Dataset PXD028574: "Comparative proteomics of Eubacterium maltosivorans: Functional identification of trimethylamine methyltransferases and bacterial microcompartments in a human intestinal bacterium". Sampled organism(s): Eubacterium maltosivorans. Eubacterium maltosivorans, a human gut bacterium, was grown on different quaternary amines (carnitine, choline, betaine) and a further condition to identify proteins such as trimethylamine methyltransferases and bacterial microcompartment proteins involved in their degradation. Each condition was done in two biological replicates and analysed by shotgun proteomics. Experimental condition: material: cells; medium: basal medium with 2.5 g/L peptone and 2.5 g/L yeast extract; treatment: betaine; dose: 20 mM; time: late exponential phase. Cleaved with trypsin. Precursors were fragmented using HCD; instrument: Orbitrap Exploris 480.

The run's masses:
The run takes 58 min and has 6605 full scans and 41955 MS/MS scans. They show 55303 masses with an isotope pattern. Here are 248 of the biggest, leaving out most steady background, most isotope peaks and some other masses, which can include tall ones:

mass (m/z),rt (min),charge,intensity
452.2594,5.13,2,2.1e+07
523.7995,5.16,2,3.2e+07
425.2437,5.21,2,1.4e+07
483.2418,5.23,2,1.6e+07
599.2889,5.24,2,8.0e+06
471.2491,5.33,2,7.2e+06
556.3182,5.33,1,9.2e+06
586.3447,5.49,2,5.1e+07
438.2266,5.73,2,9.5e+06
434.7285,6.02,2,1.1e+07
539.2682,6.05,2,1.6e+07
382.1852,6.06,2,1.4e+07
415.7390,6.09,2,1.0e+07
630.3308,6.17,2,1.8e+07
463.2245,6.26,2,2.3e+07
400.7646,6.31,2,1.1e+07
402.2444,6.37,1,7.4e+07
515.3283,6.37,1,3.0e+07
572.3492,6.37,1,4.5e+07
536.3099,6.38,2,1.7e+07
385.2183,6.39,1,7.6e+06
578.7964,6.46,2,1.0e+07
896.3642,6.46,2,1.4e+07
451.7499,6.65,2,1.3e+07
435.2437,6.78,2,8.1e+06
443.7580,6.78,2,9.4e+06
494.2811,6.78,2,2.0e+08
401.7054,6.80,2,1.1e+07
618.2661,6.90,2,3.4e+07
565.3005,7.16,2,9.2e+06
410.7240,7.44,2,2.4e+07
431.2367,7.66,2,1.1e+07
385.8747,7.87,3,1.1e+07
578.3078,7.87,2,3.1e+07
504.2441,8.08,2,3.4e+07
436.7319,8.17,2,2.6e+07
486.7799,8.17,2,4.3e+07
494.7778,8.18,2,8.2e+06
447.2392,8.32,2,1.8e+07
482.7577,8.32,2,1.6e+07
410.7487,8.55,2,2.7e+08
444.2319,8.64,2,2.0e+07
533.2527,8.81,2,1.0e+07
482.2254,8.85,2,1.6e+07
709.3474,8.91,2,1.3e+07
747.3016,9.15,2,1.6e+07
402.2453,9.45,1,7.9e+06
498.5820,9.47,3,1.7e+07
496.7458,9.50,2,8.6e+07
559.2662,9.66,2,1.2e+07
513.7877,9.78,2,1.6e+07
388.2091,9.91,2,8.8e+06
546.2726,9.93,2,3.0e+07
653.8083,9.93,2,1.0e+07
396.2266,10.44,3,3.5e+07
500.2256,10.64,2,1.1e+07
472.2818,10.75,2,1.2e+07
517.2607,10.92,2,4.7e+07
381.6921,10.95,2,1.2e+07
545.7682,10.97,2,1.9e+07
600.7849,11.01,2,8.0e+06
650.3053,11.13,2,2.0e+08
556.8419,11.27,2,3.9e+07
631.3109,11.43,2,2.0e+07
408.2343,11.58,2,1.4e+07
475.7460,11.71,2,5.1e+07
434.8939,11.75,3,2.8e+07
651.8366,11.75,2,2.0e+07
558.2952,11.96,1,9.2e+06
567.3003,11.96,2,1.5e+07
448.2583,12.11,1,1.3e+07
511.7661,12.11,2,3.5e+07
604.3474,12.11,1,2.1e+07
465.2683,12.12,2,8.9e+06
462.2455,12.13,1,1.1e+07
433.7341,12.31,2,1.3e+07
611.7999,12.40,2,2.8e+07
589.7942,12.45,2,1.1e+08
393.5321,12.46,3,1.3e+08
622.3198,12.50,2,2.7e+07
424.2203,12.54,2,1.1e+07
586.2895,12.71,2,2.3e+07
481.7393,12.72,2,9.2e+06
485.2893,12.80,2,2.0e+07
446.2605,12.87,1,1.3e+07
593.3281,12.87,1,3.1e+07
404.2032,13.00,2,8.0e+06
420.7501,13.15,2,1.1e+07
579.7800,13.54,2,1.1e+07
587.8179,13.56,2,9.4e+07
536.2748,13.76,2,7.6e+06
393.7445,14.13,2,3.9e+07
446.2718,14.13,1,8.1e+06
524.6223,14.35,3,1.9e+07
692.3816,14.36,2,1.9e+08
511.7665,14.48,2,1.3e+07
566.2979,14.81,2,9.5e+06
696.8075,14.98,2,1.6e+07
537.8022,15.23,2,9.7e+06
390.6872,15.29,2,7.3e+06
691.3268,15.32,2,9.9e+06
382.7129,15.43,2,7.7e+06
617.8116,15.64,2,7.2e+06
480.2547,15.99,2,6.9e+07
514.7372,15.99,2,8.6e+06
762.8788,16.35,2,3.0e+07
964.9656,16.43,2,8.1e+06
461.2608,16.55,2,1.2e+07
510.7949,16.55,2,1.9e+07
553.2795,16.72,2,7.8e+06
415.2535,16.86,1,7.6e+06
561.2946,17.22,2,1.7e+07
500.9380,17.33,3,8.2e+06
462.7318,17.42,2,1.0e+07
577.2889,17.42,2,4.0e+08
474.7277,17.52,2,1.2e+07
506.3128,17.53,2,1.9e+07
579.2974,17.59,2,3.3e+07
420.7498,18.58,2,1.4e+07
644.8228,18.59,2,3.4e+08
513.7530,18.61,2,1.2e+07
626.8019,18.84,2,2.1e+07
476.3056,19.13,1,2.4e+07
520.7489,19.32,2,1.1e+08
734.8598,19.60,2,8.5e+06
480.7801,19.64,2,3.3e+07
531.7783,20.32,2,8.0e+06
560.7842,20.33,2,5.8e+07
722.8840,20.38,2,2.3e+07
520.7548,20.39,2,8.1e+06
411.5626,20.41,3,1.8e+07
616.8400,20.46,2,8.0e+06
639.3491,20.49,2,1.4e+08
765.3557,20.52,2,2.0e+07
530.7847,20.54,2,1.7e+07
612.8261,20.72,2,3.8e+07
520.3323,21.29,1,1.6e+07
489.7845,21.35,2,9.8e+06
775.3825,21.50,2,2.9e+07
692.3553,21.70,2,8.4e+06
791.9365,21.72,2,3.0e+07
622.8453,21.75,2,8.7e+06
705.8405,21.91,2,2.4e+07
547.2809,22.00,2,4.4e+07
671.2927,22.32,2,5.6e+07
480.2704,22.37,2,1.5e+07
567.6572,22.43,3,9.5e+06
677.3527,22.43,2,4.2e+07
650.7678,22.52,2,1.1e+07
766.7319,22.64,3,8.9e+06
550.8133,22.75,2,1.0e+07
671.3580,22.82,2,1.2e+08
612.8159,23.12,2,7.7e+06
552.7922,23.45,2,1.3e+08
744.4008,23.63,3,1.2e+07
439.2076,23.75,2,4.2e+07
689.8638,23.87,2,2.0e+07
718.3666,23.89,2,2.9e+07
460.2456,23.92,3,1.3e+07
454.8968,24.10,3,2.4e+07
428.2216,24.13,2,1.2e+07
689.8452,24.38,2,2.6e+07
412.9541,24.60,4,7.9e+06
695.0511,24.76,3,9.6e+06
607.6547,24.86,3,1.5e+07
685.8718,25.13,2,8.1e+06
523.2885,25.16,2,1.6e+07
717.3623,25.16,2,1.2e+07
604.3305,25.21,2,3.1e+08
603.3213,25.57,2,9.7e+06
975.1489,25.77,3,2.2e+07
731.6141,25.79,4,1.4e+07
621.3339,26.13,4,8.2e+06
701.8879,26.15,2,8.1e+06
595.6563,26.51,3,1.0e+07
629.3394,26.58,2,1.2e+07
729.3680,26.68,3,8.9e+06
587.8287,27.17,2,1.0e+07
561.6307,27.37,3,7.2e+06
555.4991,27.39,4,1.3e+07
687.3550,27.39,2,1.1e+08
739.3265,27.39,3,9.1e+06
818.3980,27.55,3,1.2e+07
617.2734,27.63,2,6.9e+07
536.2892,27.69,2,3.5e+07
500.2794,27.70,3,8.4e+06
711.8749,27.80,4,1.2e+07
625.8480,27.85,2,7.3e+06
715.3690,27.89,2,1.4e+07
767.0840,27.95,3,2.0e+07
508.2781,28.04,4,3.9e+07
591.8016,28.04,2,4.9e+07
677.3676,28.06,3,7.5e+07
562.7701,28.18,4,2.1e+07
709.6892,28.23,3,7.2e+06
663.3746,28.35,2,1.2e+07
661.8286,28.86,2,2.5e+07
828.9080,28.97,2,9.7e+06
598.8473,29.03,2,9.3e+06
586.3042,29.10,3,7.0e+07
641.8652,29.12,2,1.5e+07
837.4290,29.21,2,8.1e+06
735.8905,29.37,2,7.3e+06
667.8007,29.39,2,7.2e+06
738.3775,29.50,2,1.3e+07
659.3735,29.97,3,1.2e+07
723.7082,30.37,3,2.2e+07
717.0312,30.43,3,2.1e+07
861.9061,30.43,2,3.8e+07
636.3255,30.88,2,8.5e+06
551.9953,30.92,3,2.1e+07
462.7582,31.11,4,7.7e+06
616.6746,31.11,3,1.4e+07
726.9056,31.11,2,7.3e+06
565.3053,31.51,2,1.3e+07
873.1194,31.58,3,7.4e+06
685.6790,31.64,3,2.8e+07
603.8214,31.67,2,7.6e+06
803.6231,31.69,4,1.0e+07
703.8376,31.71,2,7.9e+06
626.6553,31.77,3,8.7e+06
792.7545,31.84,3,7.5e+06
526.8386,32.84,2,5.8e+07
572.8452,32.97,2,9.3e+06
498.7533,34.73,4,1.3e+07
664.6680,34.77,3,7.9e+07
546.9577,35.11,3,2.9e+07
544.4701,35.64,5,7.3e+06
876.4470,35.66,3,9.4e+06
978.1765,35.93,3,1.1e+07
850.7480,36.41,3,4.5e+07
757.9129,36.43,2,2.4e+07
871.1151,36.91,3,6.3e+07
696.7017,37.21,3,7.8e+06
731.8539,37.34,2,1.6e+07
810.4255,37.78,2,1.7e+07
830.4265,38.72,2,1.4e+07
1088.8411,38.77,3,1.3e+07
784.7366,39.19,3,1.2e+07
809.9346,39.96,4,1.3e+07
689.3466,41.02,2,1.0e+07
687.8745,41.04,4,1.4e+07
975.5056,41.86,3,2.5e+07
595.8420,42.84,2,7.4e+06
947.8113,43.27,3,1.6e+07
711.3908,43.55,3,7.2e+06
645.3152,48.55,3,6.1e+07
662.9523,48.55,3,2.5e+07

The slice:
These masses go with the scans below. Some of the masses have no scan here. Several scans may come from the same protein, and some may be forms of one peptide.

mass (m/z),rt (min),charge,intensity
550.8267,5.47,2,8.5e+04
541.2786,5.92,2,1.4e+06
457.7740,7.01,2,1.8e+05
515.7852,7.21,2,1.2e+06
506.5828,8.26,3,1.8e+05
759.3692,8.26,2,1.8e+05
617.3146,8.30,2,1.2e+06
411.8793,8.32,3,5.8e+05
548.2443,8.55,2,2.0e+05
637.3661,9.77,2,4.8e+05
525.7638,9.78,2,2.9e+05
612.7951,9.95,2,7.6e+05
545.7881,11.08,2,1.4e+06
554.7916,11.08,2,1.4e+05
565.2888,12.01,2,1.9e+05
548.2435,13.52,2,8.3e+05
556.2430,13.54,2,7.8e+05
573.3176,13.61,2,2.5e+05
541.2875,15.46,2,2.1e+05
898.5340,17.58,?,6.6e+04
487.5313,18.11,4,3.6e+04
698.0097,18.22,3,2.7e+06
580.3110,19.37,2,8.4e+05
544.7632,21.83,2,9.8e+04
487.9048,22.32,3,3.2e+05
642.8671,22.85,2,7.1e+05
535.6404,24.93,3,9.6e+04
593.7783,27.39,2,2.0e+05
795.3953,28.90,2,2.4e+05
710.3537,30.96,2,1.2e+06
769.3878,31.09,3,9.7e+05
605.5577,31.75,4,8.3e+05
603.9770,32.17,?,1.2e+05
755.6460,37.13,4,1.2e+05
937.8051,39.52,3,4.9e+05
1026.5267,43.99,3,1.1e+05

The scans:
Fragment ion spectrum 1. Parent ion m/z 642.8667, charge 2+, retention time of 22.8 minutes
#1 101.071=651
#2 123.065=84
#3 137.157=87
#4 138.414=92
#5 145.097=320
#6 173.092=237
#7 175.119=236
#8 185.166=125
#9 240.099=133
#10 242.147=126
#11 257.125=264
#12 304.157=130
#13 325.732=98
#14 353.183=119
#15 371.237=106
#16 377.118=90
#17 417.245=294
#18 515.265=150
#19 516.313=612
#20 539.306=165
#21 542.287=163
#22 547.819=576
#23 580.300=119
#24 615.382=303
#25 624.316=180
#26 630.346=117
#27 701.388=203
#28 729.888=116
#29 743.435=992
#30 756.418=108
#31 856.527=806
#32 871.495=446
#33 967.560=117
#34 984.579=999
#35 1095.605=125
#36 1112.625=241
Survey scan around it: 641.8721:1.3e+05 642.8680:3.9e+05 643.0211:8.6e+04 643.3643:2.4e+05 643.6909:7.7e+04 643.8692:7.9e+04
Best match: TAQQLQVVLER
Conf.: near certain
Lower-ranked matches: none in contention
Matched peaks:
- 101.07: Imm-Q
- 145.10: a2
- 173.09: b2
- 175.12: y1
- 242.15: internal QL
- 257.13: internal QQ
- 304.16: y2
- 417.25: y3
- 516.31: y4
- 542.29: b5
- 547.82: y9-H2O++
- 615.38: y5
- 743.44: y6
- 856.53: y7
- 967.56: y8-NH3
- 984.58: y8
- 1095.61: y9-NH3
- 1112.63: y9

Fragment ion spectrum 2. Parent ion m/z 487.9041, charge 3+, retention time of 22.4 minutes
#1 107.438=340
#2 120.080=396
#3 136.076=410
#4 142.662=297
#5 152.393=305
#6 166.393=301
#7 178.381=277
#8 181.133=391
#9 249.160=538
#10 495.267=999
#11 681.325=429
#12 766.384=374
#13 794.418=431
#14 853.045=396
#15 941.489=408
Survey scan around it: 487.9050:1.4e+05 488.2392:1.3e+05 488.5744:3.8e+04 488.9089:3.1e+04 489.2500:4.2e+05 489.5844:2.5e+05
Best match: IYDEFLGEPGGHK
Conf.: very likely
Lower-ranked matches: none in contention
Matched peaks:
- 120.08: Imm-F
- 136.08: Imm-Y
- 249.16: a2
- 495.27: y5
- 681.33: y7
- 794.42: y8
- 941.49: y9

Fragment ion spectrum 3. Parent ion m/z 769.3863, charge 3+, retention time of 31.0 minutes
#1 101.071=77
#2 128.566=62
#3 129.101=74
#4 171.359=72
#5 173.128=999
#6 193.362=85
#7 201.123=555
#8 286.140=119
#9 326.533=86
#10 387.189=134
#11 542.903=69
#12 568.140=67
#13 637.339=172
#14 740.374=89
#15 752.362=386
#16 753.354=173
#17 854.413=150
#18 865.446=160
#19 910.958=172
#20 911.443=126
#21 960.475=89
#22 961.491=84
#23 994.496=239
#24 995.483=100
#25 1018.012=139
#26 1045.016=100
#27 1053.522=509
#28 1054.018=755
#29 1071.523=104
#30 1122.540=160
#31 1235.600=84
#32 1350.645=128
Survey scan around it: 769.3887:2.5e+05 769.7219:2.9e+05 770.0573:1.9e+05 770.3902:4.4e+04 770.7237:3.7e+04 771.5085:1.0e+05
Best match: TVADVLNDKDIQEIDYEAVR
Conf.: near certain
Lower-ranked matches: none in contention
Matched peaks:
- 101.07: Imm-Q
- 173.13: a2
- 201.12: b2
- 286.14: internal VAD
- 387.19: b4
- 637.34: y5
- 752.36: y6
- 854.41: y14++
- 865.45: y7
- 910.96: y15++
- 960.48: y16++
- 994.50: y8
- 1018.01: y17++
- 1045.02: y18-NH3++
- 1053.52: y18++
- 1054.02: y18++ 13C
- 1071.52: b10
- 1122.54: y9
- 1350.65: y11

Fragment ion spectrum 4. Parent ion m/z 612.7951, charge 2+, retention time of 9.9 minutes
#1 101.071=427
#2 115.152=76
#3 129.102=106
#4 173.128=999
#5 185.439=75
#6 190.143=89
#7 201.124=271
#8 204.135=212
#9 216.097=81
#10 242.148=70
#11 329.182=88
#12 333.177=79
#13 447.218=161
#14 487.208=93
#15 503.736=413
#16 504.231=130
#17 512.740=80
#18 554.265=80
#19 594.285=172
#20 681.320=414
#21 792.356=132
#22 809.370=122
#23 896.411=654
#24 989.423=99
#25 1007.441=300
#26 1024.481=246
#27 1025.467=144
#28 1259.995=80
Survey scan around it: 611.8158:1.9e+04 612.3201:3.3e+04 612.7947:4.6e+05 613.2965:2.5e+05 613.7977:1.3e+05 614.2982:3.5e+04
Best match: SLQSQSFNEGK
Conf.: near certain
Lower-ranked matches: none in contention
Matched peaks:
- 101.07: Imm-Q
- 129.10: y1-H2O
- 173.13: a2
- 201.12: b2
- 204.14: y2
- 216.10: internal QS
- 329.18: b3
- 333.18: y3
- 447.22: y4
- 503.74: y9-H2O++
- 504.23: y9-NH3++
- 512.74: y9++
- 594.29: y5
- 681.32: y6
- 792.36: y7-NH3
- 809.37: y7
- 896.41: y8
- 1007.44: y9-NH3
- 1024.48: y9

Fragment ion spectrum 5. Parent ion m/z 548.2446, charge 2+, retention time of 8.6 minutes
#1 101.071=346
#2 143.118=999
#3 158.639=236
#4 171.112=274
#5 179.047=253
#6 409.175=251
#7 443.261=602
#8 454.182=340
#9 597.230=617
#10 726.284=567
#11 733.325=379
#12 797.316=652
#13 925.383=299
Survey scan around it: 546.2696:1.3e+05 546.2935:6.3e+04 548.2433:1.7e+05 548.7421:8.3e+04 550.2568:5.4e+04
Best match: GLQAEGMM(ox)DK
Conf.: very likely
Lower-ranked matches: GLQAEGM(ox)MDK, long shot
Matched peaks (top candidate):
- 101.07: Imm-Q
- 143.12: a2
- 171.11: b2
- 409.18: y3
- 454.18: y8-H2O++
- 597.23: y5
- 726.28: y6
- 797.32: y7
- 925.38: y8

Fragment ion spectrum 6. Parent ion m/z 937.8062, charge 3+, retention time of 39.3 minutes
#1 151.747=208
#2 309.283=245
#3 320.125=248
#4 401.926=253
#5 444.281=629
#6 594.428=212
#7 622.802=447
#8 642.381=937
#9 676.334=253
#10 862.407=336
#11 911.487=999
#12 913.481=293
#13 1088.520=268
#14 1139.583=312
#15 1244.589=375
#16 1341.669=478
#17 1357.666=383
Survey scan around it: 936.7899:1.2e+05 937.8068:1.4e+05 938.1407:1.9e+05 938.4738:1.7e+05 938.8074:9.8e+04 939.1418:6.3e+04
Best match: DGFVKEWPEVGLIAMNNPGDPTPSLK
Conf.: very likely
Lower-ranked matches: none in contention
Matched peaks:
- 320.13: b3
- 444.28: y4
- 622.80: b11++
- 642.38: y6
- 676.33: b6
- 862.41: b7
- 911.49: y9
- 1088.52: b9
- 1139.58: y11
- 1244.59: b11
- 1341.67: y13
- 1357.67: b12

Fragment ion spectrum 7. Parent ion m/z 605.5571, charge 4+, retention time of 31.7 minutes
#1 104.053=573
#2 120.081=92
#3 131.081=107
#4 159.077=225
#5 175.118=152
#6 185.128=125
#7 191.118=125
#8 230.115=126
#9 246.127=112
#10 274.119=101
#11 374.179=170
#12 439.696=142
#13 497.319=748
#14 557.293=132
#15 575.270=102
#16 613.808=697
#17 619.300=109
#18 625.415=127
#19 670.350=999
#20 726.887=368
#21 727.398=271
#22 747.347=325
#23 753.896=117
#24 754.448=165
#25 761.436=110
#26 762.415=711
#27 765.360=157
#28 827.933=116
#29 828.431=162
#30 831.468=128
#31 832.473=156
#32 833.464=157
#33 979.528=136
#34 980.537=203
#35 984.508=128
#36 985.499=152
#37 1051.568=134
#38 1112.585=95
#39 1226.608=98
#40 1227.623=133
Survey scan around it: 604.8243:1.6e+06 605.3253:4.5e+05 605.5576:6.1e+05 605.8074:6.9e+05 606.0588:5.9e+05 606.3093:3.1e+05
Best match: VC(pam)AFTATMAILNQDDEKPPKR
Conf.: likely
Lower-ranked matches: none in contention
Matched peaks:
- 104.05: Imm-M
- 120.08: Imm-F
- 175.12: y1
- 185.13: internal AI
- 246.13: a2
- 274.12: b2
- 497.32: y4
- 575.27: b5-H2O
- 613.81: y10++
- 625.42: y5
- 670.35: y11++
- 726.89: y12++
- 747.35: b7-H2O
- 753.90: y13-NH3++
- 754.45: y6
- 762.42: y13++
- 765.36: b7
- 827.93: y14++
- 828.43: y14++ 13C
- 984.51: y8
- 1226.61: y10

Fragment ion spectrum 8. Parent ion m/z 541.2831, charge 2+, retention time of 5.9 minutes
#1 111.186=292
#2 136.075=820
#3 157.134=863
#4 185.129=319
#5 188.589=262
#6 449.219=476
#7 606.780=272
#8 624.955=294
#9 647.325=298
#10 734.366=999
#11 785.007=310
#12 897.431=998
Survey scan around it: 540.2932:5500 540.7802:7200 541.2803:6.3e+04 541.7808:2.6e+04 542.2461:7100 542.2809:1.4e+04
Best match: ALYSEDAGKK
Conf.: very likely
Lower-ranked matches: none in contention
Matched peaks:
- 136.08: Imm-Y
- 157.13: a2
- 185.13: b2
- 449.22: y8++
- 734.37: y7
- 897.43: y8

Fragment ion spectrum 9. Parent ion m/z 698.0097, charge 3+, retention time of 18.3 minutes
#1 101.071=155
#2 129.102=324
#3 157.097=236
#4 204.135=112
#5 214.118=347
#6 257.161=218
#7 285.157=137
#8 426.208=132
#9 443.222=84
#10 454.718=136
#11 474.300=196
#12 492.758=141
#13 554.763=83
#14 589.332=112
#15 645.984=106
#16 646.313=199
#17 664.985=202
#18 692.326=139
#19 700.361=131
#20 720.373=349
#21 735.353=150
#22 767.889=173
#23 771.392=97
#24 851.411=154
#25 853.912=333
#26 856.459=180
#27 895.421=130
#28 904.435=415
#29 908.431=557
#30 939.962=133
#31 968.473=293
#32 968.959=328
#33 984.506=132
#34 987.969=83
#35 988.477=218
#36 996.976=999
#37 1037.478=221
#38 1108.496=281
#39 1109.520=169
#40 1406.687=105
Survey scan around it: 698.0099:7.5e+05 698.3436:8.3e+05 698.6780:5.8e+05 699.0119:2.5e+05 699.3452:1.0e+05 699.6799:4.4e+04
Best match: VGGATGDKGLQAEGMMDKAAGK
Conf.: near certain
Lower-ranked matches: none in contention
Matched peaks:
- 101.07: Imm-Q
- 129.10: a2
- 157.10: b2
- 204.14: y2
- 214.12: b3
- 257.16: y3-H2O
- 285.16: b4
- 426.21: y8++
- 443.22: b6
- 454.72: y9++
- 474.30: y5
- 492.76: b11++
- 554.76: y11++
- 589.33: y6
- 645.98: y20+++
- 646.31: y20+++ 13C
- 664.99: y21+++
- 692.33: precursor-NH3+++
- 720.37: y7
- 767.89: y15++
- 851.41: y8
- 853.91: y17++
- 856.46: b10
- 895.42: y18-H2O++
- 904.44: y18++
- 908.43: y9
- 939.96: y19++
- 968.47: y20++
- 984.51: b11
- 987.97: y21-H2O++
- 988.48: y21-NH3++
- 996.98: y21++
- 1037.48: y10
- 1108.50: y11
- 1406.69: y14

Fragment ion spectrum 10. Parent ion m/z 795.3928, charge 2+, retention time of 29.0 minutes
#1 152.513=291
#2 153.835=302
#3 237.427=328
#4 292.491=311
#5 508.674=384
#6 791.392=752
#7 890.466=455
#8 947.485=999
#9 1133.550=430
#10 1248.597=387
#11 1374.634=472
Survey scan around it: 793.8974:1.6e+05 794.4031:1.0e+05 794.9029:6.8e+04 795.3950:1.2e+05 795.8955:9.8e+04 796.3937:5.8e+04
Best match: EVIDWGVSETEGIR
Conf.: very likely
Lower-ranked matches: none in contention
Matched peaks:
- 791.39: y7
- 890.47: y8
- 947.49: y9
- 1133.55: y10
- 1248.60: y11

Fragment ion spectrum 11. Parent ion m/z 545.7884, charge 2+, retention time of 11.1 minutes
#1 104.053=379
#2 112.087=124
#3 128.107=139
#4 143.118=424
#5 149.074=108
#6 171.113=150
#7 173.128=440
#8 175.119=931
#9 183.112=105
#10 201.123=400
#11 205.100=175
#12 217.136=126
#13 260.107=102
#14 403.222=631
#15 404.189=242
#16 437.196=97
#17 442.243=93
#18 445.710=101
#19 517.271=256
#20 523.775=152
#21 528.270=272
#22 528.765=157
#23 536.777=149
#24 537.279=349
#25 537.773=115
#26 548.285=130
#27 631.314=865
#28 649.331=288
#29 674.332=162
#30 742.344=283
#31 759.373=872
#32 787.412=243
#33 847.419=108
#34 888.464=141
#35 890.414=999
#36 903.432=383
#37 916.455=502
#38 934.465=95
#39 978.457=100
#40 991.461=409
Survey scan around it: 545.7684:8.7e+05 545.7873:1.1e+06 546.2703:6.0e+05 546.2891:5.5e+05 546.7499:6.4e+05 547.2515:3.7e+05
Best match: GIDRTMIER
Conf.: near certain
Lower-ranked matches: none in contention
Matched peaks:
- 104.05: Imm-M
- 112.09: Imm-R-NH3
- 143.12: a2
- 171.11: b2
- 175.12: y1
- 403.22: y6++
- 442.24: b4
- 517.27: y8++
- 536.78: precursor-H2O++
- 537.28: precursor-NH3++
- 548.29: y4
- 649.33: y5
- 674.33: b6
- 787.41: b7
- 888.46: a8
- 903.43: y7-NH3
- 916.46: b8
Further peaks fit a co-eluting peptide: VTMQNLNDR, 2+, precursor 545.77. Ions: b2 201.12, y3 404.19, y5 631.31, y6 759.37, y7 890.41, y8 991.46

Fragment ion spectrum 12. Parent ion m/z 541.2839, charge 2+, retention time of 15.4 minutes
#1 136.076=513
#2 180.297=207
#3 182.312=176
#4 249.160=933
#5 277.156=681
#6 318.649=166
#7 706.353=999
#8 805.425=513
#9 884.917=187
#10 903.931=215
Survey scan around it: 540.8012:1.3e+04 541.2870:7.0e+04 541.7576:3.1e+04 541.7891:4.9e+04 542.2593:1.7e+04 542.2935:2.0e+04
Best match: YIVPNAYNK
Conf.: very likely
Lower-ranked matches: none in contention
Matched peaks:
- 136.08: Imm-Y
- 249.16: a2
- 277.16: b2
- 706.35: y6
- 805.43: y7

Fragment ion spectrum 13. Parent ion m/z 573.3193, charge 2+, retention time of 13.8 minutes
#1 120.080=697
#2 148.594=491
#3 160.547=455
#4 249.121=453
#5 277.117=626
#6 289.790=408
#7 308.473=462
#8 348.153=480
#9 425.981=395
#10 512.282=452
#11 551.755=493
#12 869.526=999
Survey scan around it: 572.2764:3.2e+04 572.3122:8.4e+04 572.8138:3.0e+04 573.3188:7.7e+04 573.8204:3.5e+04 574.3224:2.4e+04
Best match: FEALDARPVK
Conf.: toss-up
Lower-ranked matches: none in contention
Matched peaks:
- 120.08: Imm-F
- 249.12: a2
- 277.12: b2
- 348.15: b3
- 869.53: y8

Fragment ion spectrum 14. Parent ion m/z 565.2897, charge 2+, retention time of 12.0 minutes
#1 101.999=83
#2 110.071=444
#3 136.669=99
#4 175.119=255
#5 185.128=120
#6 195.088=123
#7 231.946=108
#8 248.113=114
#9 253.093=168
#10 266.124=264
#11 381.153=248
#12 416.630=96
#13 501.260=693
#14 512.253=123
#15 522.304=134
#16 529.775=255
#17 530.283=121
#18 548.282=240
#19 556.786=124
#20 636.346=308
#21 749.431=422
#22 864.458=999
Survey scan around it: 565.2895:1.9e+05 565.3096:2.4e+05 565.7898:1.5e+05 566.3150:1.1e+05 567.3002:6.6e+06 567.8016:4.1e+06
Best match: AGHDINYLAR
Conf.: near certain
Lower-ranked matches: none in contention
Matched peaks:
- 110.07: Imm-H
- 175.12: y1
- 185.13: internal LA
- 195.09: internal GH
- 248.11: b3-H2O
- 253.09: internal HD
- 266.12: b3
- 381.15: b4
- 501.26: y8++
- 522.30: y4
- 529.78: y9++
- 636.35: y5
- 749.43: y6
- 864.46: y7

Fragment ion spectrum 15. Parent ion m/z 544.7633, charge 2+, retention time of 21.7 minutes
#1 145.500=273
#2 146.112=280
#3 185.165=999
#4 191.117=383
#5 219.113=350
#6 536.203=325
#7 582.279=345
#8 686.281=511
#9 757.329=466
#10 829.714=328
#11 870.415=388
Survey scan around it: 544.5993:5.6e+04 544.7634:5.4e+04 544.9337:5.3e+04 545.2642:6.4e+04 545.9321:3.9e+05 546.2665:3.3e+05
Best match: AFLASCYASR
Conf.: very likely
Lower-ranked matches: none in contention
Matched peaks:
- 191.12: a2
- 219.11: b2
- 686.28: y6
- 757.33: y7
- 870.42: y8

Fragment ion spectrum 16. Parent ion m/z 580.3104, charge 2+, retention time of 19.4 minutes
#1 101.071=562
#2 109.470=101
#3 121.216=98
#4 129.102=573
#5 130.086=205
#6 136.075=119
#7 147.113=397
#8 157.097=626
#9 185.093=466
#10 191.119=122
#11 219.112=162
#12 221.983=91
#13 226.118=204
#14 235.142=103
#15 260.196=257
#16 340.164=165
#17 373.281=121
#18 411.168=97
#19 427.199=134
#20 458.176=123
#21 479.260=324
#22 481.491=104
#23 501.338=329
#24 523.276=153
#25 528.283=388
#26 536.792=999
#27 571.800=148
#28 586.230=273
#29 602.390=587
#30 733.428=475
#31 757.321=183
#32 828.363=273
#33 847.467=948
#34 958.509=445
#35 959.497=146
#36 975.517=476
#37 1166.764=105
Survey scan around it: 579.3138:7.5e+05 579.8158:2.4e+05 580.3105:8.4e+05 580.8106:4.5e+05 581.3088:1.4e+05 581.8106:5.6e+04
Best match: SPQNMTGALLK
Conf.: near certain
Lower-ranked matches: none in contention
Matched peaks:
- 101.07: Imm-Q
- 129.10: y1-H2O
- 130.09: y1-NH3
- 147.11: y1
- 157.10: a2
- 185.09: b2
- 226.12: internal PQ
- 260.20: y2
- 340.16: internal PQN
- 373.28: y3
- 427.20: b4
- 479.26: y9-H2O++
- 501.34: y5
- 528.28: y10-NH3++
- 536.79: y10++
- 571.80: precursor-NH3++
- 602.39: y6
- 733.43: y7
- 847.47: y8
- 958.51: y9-NH3
- 975.52: y9

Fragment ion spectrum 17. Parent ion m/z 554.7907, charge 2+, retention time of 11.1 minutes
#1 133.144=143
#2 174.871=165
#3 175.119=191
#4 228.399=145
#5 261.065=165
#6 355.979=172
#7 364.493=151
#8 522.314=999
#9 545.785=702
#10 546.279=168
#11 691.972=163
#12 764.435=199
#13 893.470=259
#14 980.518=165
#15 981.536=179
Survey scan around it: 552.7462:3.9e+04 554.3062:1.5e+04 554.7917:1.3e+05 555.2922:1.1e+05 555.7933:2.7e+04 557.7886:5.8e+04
Best match: QSEELPLHR
Conf.: near certain
Lower-ranked matches: none in contention
Matched peaks:
- 175.12: y1
- 522.31: y4
- 545.79: precursor-H2O++
- 546.28: precursor-NH3++
- 764.44: y6
- 893.47: y7
- 980.52: y8

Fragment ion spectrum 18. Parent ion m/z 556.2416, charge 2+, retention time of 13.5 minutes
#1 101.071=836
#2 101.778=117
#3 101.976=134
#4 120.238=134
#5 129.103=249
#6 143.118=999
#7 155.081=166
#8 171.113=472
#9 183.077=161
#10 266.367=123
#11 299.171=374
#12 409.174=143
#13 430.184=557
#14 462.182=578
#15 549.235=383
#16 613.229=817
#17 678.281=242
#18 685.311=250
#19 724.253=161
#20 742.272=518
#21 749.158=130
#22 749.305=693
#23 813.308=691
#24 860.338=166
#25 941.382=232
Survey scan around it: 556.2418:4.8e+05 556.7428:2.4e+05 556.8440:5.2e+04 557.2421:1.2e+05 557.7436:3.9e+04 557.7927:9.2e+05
Against scan 5, the neutral mass is about 15.99 Da heavier. Shared peaks include scan 5's b2 and y3. Shifted by that mass: that scan's y5 to 613.23, y6 to 742.27, y7 to 813.31, y8 to 941.38.
Best match: GLQAEGM(ox)M(ox)DK
Conf.: near certain
Lower-ranked matches: none in contention
Matched peaks:
- 101.07: Imm-Q
- 129.10: y1-H2O
- 143.12: a2
- 171.11: b2
- 299.17: b3
- 409.17: y3
- 462.18: y8-H2O++
- 549.24: y5-CH4SO
- 613.23: y5
- 724.25: y6-H2O
- 742.27: y6
- 813.31: y7
- 941.38: y8

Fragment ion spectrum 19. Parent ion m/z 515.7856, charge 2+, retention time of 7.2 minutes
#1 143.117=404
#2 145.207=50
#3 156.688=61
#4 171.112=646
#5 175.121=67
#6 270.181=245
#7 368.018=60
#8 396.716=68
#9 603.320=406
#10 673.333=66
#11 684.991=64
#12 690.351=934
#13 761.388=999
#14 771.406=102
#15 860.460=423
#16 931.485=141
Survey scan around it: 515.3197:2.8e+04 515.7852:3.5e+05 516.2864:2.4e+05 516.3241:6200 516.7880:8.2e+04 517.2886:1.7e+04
Best match: VAVASGGSNIR
Conf.: near certain
Lower-ranked matches: none in contention
Matched peaks:
- 143.12: a2
- 171.11: b2
- 175.12: y1
- 270.18: b3
- 603.32: y6
- 673.33: y7-NH3
- 690.35: y7
- 761.39: y8
- 860.46: y9
- 931.49: y10

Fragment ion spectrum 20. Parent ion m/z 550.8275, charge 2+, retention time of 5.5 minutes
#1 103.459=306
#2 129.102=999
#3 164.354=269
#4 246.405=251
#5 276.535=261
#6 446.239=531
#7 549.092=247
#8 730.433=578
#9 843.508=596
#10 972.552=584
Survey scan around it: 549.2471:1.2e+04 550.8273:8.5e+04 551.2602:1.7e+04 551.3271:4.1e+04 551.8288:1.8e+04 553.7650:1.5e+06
Best match: KELADAGRLK
Conf.: very likely
Lower-ranked matches: none in contention
Matched peaks:
- 129.10: y1-H2O
- 730.43: y7
- 843.51: y8
- 972.55: y9

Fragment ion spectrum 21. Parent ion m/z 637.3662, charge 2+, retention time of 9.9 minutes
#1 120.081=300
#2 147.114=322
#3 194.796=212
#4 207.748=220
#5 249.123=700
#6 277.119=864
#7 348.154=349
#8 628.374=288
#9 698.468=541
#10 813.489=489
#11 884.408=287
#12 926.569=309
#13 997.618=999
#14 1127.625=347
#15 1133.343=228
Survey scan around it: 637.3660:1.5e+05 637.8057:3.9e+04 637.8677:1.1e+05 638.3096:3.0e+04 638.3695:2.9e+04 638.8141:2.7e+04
Best match: FEALDARPVKK
Conf.: near certain
Lower-ranked matches: none in contention
Matched peaks:
- 120.08: Imm-F
- 147.11: y1
- 249.12: a2
- 277.12: b2
- 348.15: b3
- 628.37: precursor-H2O++
- 698.47: y6
- 813.49: y7
- 926.57: y8
- 997.62: y9
- 1127.63: b10

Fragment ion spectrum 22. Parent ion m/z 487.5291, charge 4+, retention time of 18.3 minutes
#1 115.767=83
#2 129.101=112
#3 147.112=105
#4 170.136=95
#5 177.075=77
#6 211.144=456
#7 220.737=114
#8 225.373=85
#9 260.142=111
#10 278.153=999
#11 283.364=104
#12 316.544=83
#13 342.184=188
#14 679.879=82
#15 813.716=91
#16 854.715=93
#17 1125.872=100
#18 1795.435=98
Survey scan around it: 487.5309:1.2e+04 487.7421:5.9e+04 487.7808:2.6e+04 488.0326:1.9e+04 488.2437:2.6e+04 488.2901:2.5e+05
Best match: no reliable match

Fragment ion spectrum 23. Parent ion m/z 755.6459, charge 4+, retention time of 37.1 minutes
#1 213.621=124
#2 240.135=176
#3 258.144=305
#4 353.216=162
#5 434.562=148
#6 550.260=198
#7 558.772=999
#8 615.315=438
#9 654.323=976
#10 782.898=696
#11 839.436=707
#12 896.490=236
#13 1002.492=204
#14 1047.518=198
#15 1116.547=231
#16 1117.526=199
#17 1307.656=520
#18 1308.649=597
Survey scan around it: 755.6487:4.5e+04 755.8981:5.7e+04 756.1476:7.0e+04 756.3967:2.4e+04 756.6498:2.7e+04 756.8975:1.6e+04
Best match: M(ox)AEGIKGEGLNLIIGSIPYSDKDIGDAVK
Conf.: very likely
Lower-ranked matches: none in contention
Matched peaks:
- 240.14: internal IGS-H2O
- 258.14: internal IGS
- 550.26: b11-NH3++
- 558.77: b11++
- 615.32: b12++
- 654.32: y12++
- 782.90: y15++
- 839.44: y16++
- 896.49: b18-H2O++
- 1002.49: b10
- 1047.52: y10
- 1116.55: b11
- 1307.66: y12
- 1308.65: y12 13C

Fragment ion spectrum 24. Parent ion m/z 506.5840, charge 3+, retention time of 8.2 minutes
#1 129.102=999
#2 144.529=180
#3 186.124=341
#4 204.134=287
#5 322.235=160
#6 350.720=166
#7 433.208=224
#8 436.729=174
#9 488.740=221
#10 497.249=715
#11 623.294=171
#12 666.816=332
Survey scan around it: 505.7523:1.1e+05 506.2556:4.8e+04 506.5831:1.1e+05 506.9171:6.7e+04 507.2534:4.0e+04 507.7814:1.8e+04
Best match: GKSGSNDAHAEFLGK
Conf.: very likely
Lower-ranked matches: none in contention
Matched peaks:
- 129.10: y1-H2O
- 186.12: b2
- 204.13: y2
- 436.73: y8++
- 623.29: y12++
- 666.82: y13++

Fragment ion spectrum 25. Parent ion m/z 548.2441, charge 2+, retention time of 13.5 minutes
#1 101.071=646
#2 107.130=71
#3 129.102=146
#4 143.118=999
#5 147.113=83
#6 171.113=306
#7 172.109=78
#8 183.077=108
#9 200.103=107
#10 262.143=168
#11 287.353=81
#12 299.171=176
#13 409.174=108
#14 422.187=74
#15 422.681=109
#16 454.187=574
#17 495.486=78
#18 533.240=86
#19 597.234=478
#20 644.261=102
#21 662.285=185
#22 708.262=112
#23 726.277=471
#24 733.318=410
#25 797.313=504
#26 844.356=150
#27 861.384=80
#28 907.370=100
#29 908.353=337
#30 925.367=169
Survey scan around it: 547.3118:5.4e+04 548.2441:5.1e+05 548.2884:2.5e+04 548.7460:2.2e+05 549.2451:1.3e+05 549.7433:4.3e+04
Same precursor as scan 5, but 5 min later. Recurring here: that scan's b2, y3, y5, y6, y7 and y8.
Best match: GLQAEGMM(ox)DK
Conf.: very likely
Lower-ranked matches: GLQAEGM(ox)MDK, long shot
Matched peaks (top candidate):
- 101.07: Imm-Q
- 129.10: y1-H2O
- 143.12: a2
- 147.11: y1
- 171.11: b2
- 172.11: internal QA-CO
- 200.10: internal QA
- 262.14: y2
- 299.17: b3
- 409.17: y3
- 454.19: y8-H2O++
- 533.24: y5-CH4SO
- 597.23: y5
- 708.26: y6-H2O
- 726.28: y6
- 733.32: y7-CH4SO
- 797.31: y7
- 907.37: y8-H2O
- 908.35: y8-NH3
- 925.37: y8

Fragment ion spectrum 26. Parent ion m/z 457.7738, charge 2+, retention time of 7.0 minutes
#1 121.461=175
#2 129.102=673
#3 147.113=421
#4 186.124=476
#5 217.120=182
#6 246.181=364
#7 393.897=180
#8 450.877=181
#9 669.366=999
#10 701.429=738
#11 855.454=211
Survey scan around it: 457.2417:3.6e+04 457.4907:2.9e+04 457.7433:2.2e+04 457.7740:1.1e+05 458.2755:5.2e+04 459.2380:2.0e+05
Best match: NVGRIEVK
Conf.: likely
Lower-ranked matches: none in contention
Matched peaks:
- 129.10: y1-H2O
- 147.11: y1
- 186.12: a2
- 246.18: y2
- 669.37: b6
- 701.43: y6

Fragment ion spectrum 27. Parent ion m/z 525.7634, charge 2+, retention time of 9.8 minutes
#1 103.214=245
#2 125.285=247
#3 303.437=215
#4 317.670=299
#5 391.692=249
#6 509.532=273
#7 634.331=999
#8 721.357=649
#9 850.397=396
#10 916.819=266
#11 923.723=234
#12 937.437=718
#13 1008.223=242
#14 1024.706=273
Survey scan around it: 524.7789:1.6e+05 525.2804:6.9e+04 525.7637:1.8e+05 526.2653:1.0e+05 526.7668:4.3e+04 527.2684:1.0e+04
Best match: LSESPAQYR
Conf.: near certain
Lower-ranked matches: none in contention
Matched peaks:
- 317.67: y5++
- 634.33: y5
- 721.36: y6
- 850.40: y7
- 937.44: y8

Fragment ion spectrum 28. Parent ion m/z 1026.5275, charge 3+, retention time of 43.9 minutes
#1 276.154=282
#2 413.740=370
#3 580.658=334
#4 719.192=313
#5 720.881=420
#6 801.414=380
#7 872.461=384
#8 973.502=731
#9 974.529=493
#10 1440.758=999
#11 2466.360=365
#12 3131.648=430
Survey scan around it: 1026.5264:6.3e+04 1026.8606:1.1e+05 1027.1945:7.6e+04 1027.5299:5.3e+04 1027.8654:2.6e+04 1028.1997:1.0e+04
Best match: GNKITYGDYAIQALEPAWITANQIEAAR
Conf.: toss-up
Lower-ranked matches: none in contention
Matched peaks:
- 720.88: y13++
- 801.41: y7
- 872.46: y8
- 973.50: y9
- 1440.76: y13

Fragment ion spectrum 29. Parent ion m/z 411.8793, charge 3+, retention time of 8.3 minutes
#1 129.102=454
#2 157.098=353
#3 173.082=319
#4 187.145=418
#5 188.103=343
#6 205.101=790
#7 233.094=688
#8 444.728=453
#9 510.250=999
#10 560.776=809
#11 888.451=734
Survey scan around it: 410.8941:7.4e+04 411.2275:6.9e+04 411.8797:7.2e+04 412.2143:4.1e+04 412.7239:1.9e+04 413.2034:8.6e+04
Best match: ITMEVDRQNK
Conf.: very likely
Lower-ranked matches: none in contention
Matched peaks:
- 129.10: y1-H2O
- 187.15: a2
- 205.10: internal TM-CO
- 233.09: internal TM
- 444.73: y7++
- 510.25: y8++
- 560.78: y9++
- 888.45: y7

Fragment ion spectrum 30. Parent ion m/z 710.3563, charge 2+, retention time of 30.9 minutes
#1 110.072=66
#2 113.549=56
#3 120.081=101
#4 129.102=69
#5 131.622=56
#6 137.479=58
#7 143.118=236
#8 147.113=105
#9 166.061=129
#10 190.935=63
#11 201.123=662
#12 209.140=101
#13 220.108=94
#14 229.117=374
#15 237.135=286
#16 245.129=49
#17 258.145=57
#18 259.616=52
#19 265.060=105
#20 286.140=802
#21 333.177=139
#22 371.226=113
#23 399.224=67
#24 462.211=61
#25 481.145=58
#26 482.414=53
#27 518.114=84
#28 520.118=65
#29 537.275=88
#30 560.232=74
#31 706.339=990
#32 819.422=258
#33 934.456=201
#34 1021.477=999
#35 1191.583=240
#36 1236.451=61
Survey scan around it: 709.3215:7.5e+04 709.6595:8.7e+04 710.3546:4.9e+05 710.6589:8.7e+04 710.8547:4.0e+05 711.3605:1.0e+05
Best match: DLGISDIPFEGEK
Conf.: near certain
Lower-ranked matches: none in contention
Matched peaks:
- 120.08: Imm-F
- 129.10: y1-H2O
- 147.11: y1
- 201.12: a2
- 229.12: b2
- 245.13: internal PF
- 258.15: a3
- 286.14: b3
- 333.18: y3
- 371.23: a4
- 399.22: b4
- 462.21: y4
- 560.23: internal PFEGE
- 706.34: y6
- 819.42: y7
- 934.46: y8
- 1021.48: y9
- 1191.58: y11

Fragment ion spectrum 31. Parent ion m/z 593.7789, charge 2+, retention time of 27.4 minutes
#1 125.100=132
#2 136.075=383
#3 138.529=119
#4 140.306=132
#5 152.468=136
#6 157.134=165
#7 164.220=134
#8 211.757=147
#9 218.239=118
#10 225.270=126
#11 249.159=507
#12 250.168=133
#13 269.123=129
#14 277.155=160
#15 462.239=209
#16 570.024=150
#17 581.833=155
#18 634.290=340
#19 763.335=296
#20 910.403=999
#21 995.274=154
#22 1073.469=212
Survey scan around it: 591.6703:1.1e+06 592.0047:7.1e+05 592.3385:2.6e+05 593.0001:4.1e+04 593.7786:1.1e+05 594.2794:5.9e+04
Best match: IYFEGDWTR
Conf.: near certain
Lower-ranked matches: none in contention
Matched peaks:
- 136.08: Imm-Y
- 249.16: a2
- 277.16: b2
- 462.24: y3
- 634.29: y5
- 763.34: y6
- 910.40: y7
- 1073.47: y8

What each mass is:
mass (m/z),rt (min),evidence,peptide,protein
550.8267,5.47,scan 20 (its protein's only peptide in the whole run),KELADAGRLK,Uncharacterized protein (A0A4P9CAF2) (rests on one peptide)
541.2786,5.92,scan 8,ALYSEDAGKK,Ferredoxin (A0A4V1GME3)
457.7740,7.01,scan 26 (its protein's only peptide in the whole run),NVGRIEVK (uncertain),"rplI, if the peptide is right (rests on one peptide)"
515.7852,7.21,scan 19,VAVASGGSNIR,Ferredoxin (A0A4V1GME3)
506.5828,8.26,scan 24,GKSGSNDAHAEFLGK,M18 family aminopeptidase (A0A4P9C837)
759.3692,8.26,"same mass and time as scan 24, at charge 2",GKSGSNDAHAEFLGK,M18 family aminopeptidase (A0A4P9C837)
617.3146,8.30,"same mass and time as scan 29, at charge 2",ITMEVDRQNK,Prephenate dehydrogenase (A0A4P9CC05)
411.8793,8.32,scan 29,ITMEVDRQNK,Prephenate dehydrogenase (A0A4P9CC05)
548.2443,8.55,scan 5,GLQAEGMM(ox)DK (site uncertain),CsbD family protein (A0A4P9C4G3)
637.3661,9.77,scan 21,FEALDARPVKK,pduC
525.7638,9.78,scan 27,LSESPAQYR,CoA transferase (A0A4P9C570)
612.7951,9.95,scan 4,SLQSQSFNEGK,Uroporphyrinogen decarboxylase (URO-D) domain-containing protein (A0A4P9CBX7)
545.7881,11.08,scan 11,GIDRTMIER,tuf
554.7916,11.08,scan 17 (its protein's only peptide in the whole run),QSEELPLHR,Uncharacterized protein (A0A4P9C927) (rests on one peptide)
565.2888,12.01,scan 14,AGHDINYLAR,CoA transferase (A0A4P9C570)
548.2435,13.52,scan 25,GLQAEGMM(ox)DK (site uncertain),CsbD family protein (A0A4P9C4G3)
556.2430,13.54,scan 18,GLQAEGM(ox)M(ox)DK,CsbD family protein (A0A4P9C4G3)
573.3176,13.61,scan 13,FEALDARPVK (uncertain),"pduC, if the peptide is right"
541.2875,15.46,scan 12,YIVPNAYNK,Type I-B CRISPR-associated protein Cas8b/Csh1 (A0A4P9CAB0)
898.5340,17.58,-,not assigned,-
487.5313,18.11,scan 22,not assigned,-
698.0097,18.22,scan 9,VGGATGDKGLQAEGMMDKAAGK,CsbD family protein (A0A4P9C4G3)
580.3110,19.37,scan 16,SPQNMTGALLK,Ferredoxin (A0A4V1GME3)
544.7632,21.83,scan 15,AFLASCYASR,pduC
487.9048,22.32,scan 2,IYDEFLGEPGGHK,Ferredoxin (A0A4V1GME3)
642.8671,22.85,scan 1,TAQQLQVVLER,Type I-B CRISPR-associated protein Cas8b/Csh1 (A0A4P9CAB0)
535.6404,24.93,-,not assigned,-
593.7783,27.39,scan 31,IYFEGDWTR,Uroporphyrinogen decarboxylase (URO-D) domain-containing protein (A0A4P9CBX7)
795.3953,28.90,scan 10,EVIDWGVSETEGIR,Prephenate dehydrogenase (A0A4P9CC05)
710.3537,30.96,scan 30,DLGISDIPFEGEK,Ferredoxin (A0A4V1GME3)
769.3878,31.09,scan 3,TVADVLNDKDIQEIDYEAVR,Ferredoxin (A0A4V1GME3)
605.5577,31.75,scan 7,VC(pam)AFTATMAILNQDDEKPPKR (uncertain),"M18 family aminopeptidase (A0A4P9C837), if the peptide is right"
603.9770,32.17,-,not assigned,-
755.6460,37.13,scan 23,M(ox)AEGIKGEGLNLIIGSIPYSDKDIGDAVK,M18 family aminopeptidase (A0A4P9C837)
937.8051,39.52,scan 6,DGFVKEWPEVGLIAMNNPGDPTPSLK,pduC
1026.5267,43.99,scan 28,GNKITYGDYAIQALEPAWITANQIEAAR (uncertain),"rplP, if the peptide is right"

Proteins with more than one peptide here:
- Scans 1 and 12: 2 peptides of Type I-B CRISPR-associated protein Cas8b/Csh1 (CPZ25_013985, A0A4P9CAB0). These scans cover residues 194-202 and 508-518 of its 579 residues.
- Scans 2, 3, 8, 16, 19 and 30: 6 peptides of Ferredoxin (CPZ25_017175, A0A4V1GME3). These scans cover residues 119-131, 326-336, 433-452, 472-482, 534-543 and 556-568 of its 583 residues.
- Scans 4 and 31: 2 peptides of Uroporphyrinogen decarboxylase (URO-D) domain-containing protein (CPZ25_017860, A0A4P9CBX7). These scans cover residues 87-97 and 276-284 of its 385 residues.
- Scans 5, 9, 18 and 25: 2 peptides of CsbD family protein (CPZ25_002860, A0A4P9C4G3). These scans cover residues 19-40 of its 65 residues.
- Scans 6, 15 and 21: 3 peptides of Propanediol dehydratase large subunit PduC (pduC, A0A4P9C890). These scans cover residues 6-42 and 243-252 of its 552 residues. Scan 13 may belong here too.
- Scans 10 and 29: 2 peptides of Prephenate dehydrogenase (CPZ25_013970, A0A4P9CC05). These scans cover residues 50-63 and 283-292 of its 300 residues.
- Scans 14 and 27: 2 peptides of CoA transferase (CPZ25_000120, A0A4P9C570). These scans cover residues 149-158 and 365-373 of its 403 residues.
- Scans 23 and 24: 2 peptides of M18 family aminopeptidase (CPZ25_005430, A0A4P9C837). These scans cover residues 200-228 and 391-405 of its 480 residues. Scan 7 may belong here too.